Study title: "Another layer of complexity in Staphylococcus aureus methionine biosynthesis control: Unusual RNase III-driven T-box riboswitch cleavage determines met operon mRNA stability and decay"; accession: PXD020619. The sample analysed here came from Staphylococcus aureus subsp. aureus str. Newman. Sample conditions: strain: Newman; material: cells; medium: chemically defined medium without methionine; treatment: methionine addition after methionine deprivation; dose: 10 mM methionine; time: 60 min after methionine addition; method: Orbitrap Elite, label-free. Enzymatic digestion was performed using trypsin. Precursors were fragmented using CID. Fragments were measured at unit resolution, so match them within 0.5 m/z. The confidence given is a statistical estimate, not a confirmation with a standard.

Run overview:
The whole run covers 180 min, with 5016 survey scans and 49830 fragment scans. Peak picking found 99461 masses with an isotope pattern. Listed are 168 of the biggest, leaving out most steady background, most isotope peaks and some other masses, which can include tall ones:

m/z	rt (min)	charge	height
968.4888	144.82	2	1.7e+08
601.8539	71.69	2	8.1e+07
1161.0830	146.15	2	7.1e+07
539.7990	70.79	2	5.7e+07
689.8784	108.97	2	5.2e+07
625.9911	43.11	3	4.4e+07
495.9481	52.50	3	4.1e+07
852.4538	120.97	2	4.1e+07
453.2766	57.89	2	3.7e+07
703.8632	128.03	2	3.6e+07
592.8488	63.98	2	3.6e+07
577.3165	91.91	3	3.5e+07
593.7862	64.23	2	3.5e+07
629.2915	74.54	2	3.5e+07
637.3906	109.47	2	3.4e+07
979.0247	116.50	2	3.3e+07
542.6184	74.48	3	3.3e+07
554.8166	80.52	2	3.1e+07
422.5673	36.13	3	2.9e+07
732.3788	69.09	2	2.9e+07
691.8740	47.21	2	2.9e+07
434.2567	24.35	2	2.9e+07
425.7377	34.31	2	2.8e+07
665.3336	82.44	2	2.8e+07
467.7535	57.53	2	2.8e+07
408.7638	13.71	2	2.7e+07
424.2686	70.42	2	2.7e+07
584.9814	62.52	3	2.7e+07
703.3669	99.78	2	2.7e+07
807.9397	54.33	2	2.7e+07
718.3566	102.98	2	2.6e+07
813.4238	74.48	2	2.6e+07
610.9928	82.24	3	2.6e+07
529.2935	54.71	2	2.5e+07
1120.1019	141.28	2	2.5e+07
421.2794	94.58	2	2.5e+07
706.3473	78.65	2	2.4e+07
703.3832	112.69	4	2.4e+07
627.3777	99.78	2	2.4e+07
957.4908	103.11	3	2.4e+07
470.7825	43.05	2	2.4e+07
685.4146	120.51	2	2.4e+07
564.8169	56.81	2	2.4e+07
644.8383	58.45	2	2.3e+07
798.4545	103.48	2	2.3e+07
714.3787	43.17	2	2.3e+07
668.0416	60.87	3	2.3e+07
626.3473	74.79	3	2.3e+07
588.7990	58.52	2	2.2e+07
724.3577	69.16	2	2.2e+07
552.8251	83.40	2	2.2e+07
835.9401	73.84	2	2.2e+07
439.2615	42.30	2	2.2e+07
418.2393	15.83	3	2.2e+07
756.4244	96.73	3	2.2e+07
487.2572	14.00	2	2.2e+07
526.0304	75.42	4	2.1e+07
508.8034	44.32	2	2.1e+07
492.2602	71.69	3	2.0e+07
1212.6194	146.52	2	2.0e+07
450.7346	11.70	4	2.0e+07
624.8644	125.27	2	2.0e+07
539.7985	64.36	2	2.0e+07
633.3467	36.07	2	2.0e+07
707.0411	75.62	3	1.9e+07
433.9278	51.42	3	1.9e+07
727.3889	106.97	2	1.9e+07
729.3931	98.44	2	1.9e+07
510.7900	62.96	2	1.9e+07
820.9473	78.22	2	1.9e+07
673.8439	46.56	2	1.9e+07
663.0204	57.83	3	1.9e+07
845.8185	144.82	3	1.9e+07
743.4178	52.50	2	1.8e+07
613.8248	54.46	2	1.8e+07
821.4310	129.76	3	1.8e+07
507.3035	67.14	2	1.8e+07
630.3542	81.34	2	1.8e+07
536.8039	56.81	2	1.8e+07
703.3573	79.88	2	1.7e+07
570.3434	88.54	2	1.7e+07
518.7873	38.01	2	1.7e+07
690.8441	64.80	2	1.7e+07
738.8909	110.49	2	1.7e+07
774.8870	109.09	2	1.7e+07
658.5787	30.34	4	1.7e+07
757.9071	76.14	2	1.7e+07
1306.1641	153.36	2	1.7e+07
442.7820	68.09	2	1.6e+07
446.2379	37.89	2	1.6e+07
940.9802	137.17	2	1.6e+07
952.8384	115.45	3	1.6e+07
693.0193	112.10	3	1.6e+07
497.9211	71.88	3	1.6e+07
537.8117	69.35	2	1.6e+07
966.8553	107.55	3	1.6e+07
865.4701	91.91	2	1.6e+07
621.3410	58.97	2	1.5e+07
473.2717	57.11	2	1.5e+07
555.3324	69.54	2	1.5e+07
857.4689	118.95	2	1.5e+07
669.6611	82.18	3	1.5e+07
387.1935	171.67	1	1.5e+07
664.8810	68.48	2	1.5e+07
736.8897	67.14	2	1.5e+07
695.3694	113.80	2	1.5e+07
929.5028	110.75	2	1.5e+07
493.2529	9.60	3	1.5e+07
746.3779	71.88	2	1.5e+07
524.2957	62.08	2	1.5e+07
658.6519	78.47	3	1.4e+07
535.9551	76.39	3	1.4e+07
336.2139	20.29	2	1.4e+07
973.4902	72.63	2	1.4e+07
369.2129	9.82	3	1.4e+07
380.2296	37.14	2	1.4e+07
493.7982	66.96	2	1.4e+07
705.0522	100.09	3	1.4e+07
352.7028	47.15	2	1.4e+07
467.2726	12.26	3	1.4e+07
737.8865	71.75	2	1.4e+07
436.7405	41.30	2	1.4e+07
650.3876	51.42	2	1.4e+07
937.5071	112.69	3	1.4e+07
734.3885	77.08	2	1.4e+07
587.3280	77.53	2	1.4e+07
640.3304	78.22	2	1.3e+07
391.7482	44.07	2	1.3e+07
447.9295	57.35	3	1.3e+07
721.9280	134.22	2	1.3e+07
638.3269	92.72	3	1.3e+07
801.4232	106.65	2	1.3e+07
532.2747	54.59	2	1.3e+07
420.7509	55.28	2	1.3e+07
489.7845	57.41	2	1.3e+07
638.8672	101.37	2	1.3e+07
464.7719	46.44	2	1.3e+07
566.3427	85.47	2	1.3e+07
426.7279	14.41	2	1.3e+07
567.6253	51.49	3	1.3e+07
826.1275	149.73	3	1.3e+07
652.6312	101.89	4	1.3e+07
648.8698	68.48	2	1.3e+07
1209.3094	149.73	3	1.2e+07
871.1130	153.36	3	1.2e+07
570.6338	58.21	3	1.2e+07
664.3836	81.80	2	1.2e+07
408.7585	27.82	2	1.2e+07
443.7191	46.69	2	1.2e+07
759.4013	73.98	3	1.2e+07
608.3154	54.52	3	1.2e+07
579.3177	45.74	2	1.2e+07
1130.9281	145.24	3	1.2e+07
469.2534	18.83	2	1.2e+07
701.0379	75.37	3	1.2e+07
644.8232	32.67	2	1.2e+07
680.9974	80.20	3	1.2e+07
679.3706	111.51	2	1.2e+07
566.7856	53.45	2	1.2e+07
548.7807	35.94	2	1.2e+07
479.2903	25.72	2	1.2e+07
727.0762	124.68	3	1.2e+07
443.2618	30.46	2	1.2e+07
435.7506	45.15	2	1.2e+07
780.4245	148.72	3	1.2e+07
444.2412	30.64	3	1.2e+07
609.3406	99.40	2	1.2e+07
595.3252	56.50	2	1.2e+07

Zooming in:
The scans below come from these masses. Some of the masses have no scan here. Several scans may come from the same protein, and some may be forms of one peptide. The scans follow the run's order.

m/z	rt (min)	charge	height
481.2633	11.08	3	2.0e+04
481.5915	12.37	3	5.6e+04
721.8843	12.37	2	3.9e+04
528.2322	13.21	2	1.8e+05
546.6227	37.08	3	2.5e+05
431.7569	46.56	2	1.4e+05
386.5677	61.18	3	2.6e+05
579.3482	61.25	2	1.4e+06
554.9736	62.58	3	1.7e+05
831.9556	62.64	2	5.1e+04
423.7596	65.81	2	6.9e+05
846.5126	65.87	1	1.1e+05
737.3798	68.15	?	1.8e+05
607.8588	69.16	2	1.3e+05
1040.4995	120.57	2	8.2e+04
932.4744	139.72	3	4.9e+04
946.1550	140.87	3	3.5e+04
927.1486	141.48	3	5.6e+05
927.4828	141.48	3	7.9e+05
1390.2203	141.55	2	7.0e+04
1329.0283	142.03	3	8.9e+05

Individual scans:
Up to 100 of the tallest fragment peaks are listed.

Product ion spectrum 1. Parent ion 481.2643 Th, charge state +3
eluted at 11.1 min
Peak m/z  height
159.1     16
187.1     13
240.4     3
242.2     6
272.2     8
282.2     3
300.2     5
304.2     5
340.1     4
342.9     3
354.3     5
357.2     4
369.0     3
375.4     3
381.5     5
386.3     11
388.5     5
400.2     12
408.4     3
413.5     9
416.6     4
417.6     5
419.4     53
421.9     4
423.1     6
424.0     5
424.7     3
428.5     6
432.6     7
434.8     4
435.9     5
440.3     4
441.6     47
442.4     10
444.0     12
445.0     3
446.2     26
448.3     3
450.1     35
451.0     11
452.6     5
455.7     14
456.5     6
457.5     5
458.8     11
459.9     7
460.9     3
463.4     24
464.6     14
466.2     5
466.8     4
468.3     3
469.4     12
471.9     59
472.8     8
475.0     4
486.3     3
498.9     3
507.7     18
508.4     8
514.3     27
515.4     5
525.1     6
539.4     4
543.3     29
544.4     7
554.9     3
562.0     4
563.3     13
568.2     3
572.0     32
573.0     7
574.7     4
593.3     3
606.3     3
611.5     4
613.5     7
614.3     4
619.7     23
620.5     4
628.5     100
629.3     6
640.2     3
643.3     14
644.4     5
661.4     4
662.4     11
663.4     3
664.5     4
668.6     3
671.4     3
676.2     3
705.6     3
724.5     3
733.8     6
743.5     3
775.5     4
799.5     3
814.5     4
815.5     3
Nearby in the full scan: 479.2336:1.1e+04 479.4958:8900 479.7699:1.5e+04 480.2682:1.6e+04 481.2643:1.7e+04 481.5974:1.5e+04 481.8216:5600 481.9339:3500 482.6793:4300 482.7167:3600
Peptide: SVLKDQKENGAPR - 0.99
Fragment ions:
y11++	628.5
y11+++	419.4
y8++	450.1
y10++	572.0
b5	543.3
y5	514.3
y9++	507.7
a2	159.1
y6	643.3
b2	187.1
y4	400.2
y7++	386.3
b5 iso1	544.4
b3	300.2
y5 iso1	515.4
y6 iso1	644.4
b6	671.4
b7	799.5

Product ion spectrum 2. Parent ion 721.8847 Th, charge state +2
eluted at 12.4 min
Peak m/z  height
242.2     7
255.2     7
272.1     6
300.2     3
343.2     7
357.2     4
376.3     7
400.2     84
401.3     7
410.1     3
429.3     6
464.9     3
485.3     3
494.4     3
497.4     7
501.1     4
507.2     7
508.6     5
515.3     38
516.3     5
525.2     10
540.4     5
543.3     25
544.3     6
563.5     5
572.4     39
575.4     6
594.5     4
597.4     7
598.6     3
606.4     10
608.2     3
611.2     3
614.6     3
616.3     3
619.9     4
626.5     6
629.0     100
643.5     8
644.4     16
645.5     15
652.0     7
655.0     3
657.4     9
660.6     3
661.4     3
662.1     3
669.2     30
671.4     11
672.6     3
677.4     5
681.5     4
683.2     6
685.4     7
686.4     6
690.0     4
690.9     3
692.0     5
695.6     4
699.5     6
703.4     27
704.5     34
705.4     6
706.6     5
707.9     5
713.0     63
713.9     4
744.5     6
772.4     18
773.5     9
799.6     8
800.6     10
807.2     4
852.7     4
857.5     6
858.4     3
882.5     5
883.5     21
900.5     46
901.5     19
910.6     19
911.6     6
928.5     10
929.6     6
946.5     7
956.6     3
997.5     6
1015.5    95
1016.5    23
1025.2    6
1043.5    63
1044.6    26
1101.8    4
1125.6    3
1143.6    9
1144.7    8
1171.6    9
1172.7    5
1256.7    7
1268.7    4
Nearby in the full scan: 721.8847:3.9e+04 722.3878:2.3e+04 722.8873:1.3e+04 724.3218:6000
Against scan 1, this peptide measures about 0.98 Da heavier. Shared peaks include that scan's b3, b5, b6, b7, y4 and y10++.
Peptide: SVLKDQKEN(deam)GAPR - 0.99
Fragment ions:
y11++	629.0
y9	1015.5
y4	400.2
b9	1043.5
prec-H2O++	713.0
y8	900.5
y10++	572.4
y5	515.3
b9 iso1	1044.6
b5	543.3
y9 iso1	1016.5
y8-NH3	883.5
b8-H2O	910.6
y8 iso1	901.5
y7	772.4
y6	644.4
b6	671.4
b8	928.5
b5-H2O	525.2
y10	1143.6
b11	1171.6
y7 iso1	773.5
b7	799.6
y10 iso1	1144.7
y2-NH3	255.2
y3	343.2
y11	1256.7
y4 iso1	401.3
b5 iso1	544.3
b8 iso1	929.6
y9-H2O	997.5
y5 iso1	516.3
y8-H2O	882.5
b11 iso1	1172.7
b12	1268.7
y10-H2O	1125.6
b3	300.2

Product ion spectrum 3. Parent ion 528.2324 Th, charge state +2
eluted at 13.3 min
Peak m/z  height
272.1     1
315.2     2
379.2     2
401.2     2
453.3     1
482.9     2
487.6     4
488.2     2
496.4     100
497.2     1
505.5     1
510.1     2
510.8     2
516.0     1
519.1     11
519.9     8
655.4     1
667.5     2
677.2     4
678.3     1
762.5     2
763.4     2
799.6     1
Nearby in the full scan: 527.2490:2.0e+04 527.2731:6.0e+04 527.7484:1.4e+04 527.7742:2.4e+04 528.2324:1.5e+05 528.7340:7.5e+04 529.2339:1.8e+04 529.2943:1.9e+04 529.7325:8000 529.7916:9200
Peptide: RDEFEM(ox)GR - 0.90
Fragment ions:
prec-H2O++	519.1
b5	677.2
b5 iso1	678.3

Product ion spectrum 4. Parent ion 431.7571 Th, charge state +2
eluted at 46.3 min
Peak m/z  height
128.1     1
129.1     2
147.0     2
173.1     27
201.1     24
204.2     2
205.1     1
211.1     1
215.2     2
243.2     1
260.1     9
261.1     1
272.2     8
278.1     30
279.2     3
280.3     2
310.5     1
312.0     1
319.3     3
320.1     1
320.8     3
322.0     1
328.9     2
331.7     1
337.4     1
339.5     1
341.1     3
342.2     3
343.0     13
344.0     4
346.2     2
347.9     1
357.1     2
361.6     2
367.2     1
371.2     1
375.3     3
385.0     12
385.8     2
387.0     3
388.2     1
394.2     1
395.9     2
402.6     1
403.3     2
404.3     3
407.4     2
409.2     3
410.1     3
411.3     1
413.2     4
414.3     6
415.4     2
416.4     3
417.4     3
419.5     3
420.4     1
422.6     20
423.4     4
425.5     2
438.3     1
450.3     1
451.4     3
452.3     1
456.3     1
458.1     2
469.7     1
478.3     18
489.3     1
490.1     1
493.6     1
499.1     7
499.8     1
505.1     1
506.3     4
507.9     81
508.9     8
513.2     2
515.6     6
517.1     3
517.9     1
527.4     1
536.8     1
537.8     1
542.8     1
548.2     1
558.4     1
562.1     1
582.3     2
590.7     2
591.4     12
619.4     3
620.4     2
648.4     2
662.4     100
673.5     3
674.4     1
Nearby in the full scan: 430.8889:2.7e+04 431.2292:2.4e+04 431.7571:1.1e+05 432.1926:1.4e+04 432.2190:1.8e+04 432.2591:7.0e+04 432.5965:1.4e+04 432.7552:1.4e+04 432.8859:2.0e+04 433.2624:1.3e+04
Peptide: SIALAM(ox)IK - 0.99
Fragment ions:
y6	662.4
a2	173.1
b2	201.1
prec-H2O++	422.6
y4	478.3
y5	591.4
y2	260.1
b3	272.2

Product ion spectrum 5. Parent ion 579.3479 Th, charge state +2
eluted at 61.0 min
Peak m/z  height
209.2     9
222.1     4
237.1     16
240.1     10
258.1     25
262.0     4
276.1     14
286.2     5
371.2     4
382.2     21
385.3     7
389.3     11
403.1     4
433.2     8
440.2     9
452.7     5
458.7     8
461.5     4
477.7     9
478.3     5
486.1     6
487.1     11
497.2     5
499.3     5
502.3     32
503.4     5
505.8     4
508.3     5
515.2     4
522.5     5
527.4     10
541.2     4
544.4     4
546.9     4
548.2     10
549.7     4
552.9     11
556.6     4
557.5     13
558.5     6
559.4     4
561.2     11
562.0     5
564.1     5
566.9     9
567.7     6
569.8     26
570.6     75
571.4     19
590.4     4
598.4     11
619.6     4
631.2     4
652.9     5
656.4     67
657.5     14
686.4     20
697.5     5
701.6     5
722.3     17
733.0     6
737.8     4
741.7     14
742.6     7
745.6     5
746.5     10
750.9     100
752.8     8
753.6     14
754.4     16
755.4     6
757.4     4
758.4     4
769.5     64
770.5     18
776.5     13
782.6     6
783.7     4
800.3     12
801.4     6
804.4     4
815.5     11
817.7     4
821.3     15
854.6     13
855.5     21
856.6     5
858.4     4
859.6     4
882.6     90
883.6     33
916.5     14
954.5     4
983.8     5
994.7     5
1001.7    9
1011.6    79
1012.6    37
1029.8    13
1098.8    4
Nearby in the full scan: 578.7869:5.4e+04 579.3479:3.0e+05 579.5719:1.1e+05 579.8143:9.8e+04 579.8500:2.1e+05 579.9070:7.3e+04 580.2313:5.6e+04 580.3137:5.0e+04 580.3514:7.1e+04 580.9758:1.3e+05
Peptide: RTVGLELLEK - 0.99
Fragment ions:
b8	882.6
b9	1011.6
prec-H2O++	570.6
b6	656.4
b7	769.5
b9 iso1	1012.6
b8 iso1	883.6
y4	502.3
b2	258.1
b7 iso1	770.5
y2	276.1
b6 iso1	657.5
y3	389.3
b5	527.4
b2-H2O	240.1
y9	1001.7
y4 iso1	503.4
a5	499.3
y3-H2O	371.2

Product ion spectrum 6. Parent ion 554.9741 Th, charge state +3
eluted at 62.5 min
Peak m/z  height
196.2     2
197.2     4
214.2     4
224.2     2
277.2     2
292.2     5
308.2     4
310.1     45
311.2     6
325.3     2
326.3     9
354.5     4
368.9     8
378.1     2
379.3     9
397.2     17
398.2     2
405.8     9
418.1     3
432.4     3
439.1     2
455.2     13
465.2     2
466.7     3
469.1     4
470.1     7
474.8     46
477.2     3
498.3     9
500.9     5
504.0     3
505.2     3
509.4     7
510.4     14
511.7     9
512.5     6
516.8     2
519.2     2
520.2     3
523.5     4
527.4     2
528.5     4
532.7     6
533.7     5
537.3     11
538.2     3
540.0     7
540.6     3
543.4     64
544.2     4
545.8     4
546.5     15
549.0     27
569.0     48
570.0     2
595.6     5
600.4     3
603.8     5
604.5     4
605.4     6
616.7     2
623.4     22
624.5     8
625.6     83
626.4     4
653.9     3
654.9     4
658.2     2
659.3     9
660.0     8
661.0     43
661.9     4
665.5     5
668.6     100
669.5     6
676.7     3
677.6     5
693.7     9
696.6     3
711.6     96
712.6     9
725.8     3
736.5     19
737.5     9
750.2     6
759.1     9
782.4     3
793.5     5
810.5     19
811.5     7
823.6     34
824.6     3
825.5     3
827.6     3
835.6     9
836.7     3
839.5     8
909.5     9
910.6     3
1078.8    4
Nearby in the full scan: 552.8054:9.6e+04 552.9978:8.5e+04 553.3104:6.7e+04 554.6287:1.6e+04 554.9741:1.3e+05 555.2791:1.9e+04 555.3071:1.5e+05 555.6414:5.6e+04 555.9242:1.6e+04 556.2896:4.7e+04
Peptide: QITALNIVNEKEYK - 0.99
Fragment ions:
b12-H2O++	668.6
y12++	711.6
y10++	625.6
y9++	569.0
y12+++	474.8
y2	310.1
y11++	661.0
b6-H2O	623.4
y6	810.5
b7-H2O	736.5
b4-NH3	397.2
b5-NH3	510.4
y7++	455.2
y8++	511.7
y7	909.5
b13++ or y13-H2O++	759.1
y6++	405.8
b3-NH3	326.3
b7-H2O iso1	737.5
b8-H2O	835.6
b7-H2O++	368.9
b6-H2O iso1	624.5
y6 iso1	811.5
b8-H2O iso1	836.7
y7 iso1	910.6
b4-NH3 iso1	398.2
y3	439.1
b5	527.4

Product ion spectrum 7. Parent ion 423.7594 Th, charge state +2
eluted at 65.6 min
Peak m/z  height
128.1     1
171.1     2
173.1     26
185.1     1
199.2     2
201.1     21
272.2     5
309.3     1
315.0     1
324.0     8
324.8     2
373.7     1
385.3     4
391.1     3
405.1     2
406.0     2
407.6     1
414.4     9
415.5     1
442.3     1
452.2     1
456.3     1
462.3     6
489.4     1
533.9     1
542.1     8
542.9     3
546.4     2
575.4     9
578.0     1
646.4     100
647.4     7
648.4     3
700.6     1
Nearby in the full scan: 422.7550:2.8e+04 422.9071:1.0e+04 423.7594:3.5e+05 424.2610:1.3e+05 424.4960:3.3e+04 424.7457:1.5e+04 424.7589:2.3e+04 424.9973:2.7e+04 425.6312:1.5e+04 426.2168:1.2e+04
Against scan 4, this peptide measures about 16.00 Da lighter. The peaks in common include that scan's b2 and b3. Moved by the same mass: that scan's y4 to 462.3, y5 to 575.4, y6 to 646.4.
Peptide: SIALAMIK - 0.99
Fragment ions:
y6	646.4
a2	173.1
b2	201.1
y5	575.4
y6++	324.0
y6 iso1	647.4
y4	462.3
b3	272.2
b4	385.3
y3	391.1
b5	456.3

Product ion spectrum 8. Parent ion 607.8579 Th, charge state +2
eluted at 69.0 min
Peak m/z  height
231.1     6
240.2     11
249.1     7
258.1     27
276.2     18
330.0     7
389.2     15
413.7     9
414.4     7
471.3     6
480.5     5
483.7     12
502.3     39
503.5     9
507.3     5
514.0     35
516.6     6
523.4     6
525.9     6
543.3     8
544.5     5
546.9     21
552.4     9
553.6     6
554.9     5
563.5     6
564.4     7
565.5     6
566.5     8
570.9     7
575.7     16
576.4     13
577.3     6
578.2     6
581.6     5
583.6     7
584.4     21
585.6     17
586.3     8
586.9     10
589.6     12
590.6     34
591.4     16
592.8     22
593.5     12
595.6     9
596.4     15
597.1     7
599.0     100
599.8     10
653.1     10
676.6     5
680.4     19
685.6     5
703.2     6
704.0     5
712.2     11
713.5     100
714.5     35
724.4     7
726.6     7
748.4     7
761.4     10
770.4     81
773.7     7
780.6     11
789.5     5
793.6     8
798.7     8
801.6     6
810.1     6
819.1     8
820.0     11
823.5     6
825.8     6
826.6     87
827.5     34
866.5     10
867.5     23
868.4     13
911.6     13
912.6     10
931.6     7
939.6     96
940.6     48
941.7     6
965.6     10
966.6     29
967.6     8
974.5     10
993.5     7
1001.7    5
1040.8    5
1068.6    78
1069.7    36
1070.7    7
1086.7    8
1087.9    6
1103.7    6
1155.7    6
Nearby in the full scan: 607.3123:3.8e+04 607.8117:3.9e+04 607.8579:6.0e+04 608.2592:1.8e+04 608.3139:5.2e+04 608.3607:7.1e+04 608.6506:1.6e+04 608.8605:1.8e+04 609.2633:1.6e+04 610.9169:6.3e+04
Peptide: (cam)-RTVGLELLEK - 0.50
Fragment ions:
b6	713.5
prec-H2O++	599.0
b8	939.6
b7	826.6
b9	1068.6
b8 iso1	940.6
y4	502.3
b9 iso1	1069.7
b6 iso1	714.5
b7 iso1	827.5
y2-H2O	258.1
b5	584.4
y2	276.2
y3	389.2
a8	911.6
b3	414.4
b4	471.3
y7	801.6
y9	1001.7

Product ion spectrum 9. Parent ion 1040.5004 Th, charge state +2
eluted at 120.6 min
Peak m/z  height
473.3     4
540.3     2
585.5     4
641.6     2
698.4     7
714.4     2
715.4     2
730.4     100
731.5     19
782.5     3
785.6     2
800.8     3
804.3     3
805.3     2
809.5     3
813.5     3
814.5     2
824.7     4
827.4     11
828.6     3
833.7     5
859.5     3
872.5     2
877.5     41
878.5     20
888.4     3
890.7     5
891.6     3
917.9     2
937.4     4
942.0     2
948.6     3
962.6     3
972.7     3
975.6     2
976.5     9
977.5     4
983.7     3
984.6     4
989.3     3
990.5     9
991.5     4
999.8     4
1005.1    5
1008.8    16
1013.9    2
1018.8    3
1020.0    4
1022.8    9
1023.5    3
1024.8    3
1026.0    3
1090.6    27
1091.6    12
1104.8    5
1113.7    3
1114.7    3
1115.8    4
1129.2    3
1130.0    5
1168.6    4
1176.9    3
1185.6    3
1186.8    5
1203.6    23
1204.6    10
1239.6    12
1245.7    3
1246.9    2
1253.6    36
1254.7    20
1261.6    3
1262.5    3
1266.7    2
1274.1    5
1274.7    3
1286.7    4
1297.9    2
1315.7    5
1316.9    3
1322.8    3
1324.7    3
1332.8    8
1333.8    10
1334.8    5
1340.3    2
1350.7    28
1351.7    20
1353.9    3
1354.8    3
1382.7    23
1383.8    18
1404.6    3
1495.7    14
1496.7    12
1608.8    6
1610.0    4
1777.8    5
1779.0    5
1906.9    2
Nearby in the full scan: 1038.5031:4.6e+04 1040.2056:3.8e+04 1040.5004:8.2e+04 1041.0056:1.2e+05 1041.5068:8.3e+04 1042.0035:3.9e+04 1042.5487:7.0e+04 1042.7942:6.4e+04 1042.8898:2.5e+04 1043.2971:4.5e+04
Peptide: IWDGLLEYNVM(ox)PC(cam)GLGAR - 0.99
Fragment ions:
y7	730.4
y8	877.5
y11	1253.6
b11	1350.7
y10	1090.6
y12	1382.7
b10	1203.6
b11 iso1	1351.7
y11 iso1	1254.7
y8 iso1	878.5
y7 iso1	731.5
y12 iso1	1383.8
y13	1495.7
y13 iso1	1496.7
y10 iso1	1091.6
b7	827.4
b10 iso1	1204.6
b11-NH3	1333.8
b8	990.5
y9	976.5
b11-H2O	1332.8
b6	698.4
y14	1608.8
b15 iso1	1779.0
b11-NH3 iso1	1334.8
b15	1777.8
b8 iso1	991.5
y5	473.3
b5	585.5
y9 iso1	977.5
y14 iso1	1610.0
b10-H2O	1185.6
b7-H2O	809.5
y8-H2O	859.5
a8	962.6
b7 iso1	828.6

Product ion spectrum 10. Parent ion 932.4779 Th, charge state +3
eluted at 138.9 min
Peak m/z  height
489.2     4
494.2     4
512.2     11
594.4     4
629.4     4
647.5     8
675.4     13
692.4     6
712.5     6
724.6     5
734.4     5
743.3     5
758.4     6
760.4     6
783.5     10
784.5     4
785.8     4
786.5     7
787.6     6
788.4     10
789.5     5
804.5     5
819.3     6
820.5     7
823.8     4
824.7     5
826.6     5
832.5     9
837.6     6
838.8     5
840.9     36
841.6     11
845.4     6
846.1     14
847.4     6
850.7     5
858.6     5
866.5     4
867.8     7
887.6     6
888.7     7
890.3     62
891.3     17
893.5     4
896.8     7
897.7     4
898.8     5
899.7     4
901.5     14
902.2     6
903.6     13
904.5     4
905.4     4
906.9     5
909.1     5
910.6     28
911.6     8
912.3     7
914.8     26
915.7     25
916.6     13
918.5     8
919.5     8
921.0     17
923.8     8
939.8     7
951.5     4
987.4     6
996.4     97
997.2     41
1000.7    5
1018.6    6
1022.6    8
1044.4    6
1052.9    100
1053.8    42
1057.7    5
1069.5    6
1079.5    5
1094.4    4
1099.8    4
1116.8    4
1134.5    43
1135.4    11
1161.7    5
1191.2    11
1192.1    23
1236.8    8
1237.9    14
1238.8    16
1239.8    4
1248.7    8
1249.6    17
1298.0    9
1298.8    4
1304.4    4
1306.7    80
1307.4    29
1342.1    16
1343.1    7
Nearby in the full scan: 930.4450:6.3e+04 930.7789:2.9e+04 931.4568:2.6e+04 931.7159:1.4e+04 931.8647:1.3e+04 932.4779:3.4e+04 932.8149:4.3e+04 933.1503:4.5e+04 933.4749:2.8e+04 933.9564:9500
Peptide: LADDNYLLVVNAANTEKDFNW(ox)ILK - 0.65
Fragment ions:
y18++	1052.9
y17++	996.4
y15++	890.3
y19++	1134.5
y14++	840.9
y23++	1342.1
b8-NH3	901.5
y20++	1191.2
b5-NH3	512.2
b7-NH3 or y20-H2O+++	788.4
y13++	783.5
b8	918.5
b6	692.4
y8	1079.5
y7	951.5

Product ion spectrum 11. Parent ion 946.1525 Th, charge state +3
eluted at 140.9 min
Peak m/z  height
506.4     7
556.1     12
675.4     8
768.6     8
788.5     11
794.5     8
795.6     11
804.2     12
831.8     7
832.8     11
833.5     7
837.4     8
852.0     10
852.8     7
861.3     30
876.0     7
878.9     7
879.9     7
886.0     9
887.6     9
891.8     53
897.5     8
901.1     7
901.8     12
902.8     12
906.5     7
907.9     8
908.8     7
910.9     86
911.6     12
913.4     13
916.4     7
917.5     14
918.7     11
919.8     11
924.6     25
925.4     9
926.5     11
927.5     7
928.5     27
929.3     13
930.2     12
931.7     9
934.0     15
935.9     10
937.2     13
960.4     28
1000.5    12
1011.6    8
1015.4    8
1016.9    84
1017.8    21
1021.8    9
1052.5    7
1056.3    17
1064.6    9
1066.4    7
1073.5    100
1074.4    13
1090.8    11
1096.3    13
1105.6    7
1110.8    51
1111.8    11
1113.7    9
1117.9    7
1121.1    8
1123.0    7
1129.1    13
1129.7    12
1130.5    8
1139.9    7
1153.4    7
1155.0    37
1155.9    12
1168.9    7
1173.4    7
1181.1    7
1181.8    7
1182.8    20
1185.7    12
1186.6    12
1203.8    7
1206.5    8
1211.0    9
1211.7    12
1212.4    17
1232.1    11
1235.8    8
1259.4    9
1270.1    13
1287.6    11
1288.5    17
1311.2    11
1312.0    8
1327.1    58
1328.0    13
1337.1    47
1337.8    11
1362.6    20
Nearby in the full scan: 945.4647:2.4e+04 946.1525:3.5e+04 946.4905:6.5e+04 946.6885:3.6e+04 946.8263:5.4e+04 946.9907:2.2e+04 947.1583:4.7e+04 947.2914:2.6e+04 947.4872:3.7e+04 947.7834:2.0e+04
Peptide: LADDNYLLVVNAANTEK(cam)DFNWILK - 0.40; alternatively LADDNYLLVVNAANTE(cam)KDFNWILK - 0.20; alternatively LADDNYLLVVNAANTEKD(cam)FNWILK - 0.05
Positional isomers that this scan does not fully resolve.
Fragment ions (first sequence):
y18++	1073.5
y15++	910.9
y17++	1016.9
y22++	1327.1
y19++	1155.0
y14++	861.3
y16++	960.4
y23++	1362.6
y7-H2O	917.5
y20++	1211.7
y13++	804.2
y12++	768.6
b15++	794.5

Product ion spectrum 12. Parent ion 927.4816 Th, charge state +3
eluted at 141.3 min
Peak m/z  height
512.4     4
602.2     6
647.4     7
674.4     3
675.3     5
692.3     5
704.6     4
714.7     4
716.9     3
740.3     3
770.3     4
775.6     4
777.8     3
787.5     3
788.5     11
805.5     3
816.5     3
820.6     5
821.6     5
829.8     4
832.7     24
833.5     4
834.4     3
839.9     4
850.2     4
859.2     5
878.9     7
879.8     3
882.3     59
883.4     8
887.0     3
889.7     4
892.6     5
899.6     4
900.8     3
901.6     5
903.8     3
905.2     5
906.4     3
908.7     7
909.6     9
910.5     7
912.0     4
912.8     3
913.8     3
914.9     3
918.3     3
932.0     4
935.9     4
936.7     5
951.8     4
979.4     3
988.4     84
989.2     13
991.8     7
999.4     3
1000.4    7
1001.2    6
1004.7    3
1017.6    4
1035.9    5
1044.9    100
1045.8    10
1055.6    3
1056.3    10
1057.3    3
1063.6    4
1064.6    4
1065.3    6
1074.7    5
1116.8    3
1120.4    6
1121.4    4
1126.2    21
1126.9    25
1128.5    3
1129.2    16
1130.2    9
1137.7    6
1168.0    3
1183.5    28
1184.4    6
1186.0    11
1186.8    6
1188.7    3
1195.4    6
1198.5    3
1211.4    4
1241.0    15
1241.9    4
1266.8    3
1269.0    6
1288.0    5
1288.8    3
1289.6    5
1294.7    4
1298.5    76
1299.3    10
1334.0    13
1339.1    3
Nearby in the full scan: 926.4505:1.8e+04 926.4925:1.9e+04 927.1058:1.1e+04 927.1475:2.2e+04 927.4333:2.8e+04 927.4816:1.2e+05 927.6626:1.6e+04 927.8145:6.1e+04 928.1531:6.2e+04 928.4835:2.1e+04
Peptide: LADDNYLLVVNAANTEKDFN(deam)WILK - 0.70; alternatively LADDNYLLVVNAAN(deam)TEKDFNWILK - 0.10; alternatively LADDNYLLVVN(deam)AANTEKDFNWILK - 0.05
Positional isomers that this scan does not fully resolve.
Fragment ions (first sequence):
y18++	1044.9
y17++	988.4
y22++	1298.5
y15++	882.3
y20++	1183.5
y19++	1126.9
y14++	832.7
y21++	1241.0
y23++	1334.0
b6	692.3
y10	1294.7
y8	1064.6
b9	1017.6
b7	805.5

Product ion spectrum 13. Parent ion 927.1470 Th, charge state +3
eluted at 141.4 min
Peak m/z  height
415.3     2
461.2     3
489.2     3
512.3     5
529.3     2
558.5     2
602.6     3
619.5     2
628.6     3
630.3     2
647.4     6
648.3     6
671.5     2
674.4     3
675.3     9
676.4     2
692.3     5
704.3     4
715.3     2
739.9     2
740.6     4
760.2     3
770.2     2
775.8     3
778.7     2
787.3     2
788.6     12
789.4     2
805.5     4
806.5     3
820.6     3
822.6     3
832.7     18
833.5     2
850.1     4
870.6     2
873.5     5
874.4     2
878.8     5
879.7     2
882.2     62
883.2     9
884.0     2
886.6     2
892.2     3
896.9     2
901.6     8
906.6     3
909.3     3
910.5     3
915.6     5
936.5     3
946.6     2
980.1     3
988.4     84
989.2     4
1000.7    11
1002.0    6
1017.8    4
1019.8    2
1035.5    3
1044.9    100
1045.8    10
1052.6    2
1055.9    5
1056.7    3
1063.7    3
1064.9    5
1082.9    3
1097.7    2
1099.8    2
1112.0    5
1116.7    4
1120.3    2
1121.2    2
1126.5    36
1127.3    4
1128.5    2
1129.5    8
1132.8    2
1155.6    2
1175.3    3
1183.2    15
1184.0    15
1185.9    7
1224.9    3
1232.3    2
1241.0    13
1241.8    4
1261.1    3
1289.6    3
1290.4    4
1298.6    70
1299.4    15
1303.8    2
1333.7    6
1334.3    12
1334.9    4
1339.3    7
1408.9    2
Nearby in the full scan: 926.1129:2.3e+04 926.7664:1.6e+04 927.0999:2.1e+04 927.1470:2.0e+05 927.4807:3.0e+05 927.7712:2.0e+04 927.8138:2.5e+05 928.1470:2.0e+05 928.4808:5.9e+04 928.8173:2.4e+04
Peptide: LADDNYLLVVNAANTEKDFNWILK - 0.99
Fragment ions:
y18++	1044.9
y17++	988.4
y22++	1298.6
y15++	882.2
y19++	1126.5
y14++	832.7
y20++	1183.2
y21++	1241.0
b6-NH3	675.3
b6	692.3
b10	1116.7
y6	820.6
y8	1063.7
b5	529.3
b4	415.3
b6-NH3 iso1	676.4

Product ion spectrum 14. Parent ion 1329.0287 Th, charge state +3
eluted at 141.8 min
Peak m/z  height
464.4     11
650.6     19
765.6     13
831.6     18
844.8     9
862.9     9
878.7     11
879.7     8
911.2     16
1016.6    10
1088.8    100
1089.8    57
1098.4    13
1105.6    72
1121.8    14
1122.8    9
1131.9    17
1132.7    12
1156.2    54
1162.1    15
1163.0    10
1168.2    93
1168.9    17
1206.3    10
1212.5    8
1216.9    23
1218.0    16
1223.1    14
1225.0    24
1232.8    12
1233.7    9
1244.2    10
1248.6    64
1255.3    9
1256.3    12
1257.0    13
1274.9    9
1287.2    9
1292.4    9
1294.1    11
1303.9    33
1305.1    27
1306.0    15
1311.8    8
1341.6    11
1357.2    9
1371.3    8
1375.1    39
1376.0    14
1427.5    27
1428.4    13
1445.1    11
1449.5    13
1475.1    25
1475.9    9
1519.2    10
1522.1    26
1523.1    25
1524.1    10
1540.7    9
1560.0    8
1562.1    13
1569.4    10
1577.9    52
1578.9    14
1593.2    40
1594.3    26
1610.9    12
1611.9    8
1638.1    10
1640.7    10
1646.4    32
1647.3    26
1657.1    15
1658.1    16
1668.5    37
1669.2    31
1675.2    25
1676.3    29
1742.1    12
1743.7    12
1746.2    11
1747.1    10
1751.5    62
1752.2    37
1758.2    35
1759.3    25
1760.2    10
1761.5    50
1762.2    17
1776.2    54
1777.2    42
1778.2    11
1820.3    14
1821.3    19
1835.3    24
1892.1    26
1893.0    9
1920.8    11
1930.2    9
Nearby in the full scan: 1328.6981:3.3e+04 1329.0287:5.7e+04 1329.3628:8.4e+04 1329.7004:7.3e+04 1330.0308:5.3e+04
Peptide: no reliable match

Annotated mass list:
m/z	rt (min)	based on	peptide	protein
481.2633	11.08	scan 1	SVLKDQKENGAPR	gcvT
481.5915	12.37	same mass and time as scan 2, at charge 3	SVLKDQKEN(deam)GAPR	gcvT
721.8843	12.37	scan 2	SVLKDQKEN(deam)GAPR	gcvT
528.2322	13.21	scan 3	RDEFEM(ox)GR	gcvT
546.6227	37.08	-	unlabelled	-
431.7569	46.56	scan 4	SIALAM(ox)IK	gcvT
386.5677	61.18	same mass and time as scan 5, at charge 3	RTVGLELLEK	gcvT
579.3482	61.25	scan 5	RTVGLELLEK	gcvT
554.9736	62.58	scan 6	QITALNIVNEKEYK	Zinc metallopeptidase (A0A0H3K868)
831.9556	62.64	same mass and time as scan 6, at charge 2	QITALNIVNEKEYK	Zinc metallopeptidase (A0A0H3K868)
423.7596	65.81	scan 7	SIALAMIK	gcvT
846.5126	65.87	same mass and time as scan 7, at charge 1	SIALAMIK	gcvT
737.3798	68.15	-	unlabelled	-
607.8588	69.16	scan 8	(cam)-RTVGLELLEK (only a guess)	gcvT, if the peptide is right
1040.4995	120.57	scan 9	IWDGLLEYNVM(ox)PC(cam)GLGAR	gcvT
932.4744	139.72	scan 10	LADDNYLLVVNAANTEKDFNW(ox)ILK (uncertain)	gcvT, if the peptide is right
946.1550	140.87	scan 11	LADDNYLLVVNAANTEK(cam)DFNWILK (only a guess)	gcvT, if the peptide is right
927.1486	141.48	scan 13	LADDNYLLVVNAANTEKDFNWILK	gcvT
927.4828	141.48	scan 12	LADDNYLLVVNAANTEKDFN(deam)WILK (site uncertain)	gcvT
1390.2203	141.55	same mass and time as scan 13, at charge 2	LADDNYLLVVNAANTEKDFNWILK	gcvT
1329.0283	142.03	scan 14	unlabelled	-

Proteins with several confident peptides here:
- Scans 1, 2, 3, 4, 5, 7, 9, 12 and 13: 6 peptides of Aminomethyltransferase (gcvT, A6QH81). These scans cover residues 106-129, 211-228, 271-293 and 325-340 of its 363 residues. Scans 8, 10 and 11 may belong here too.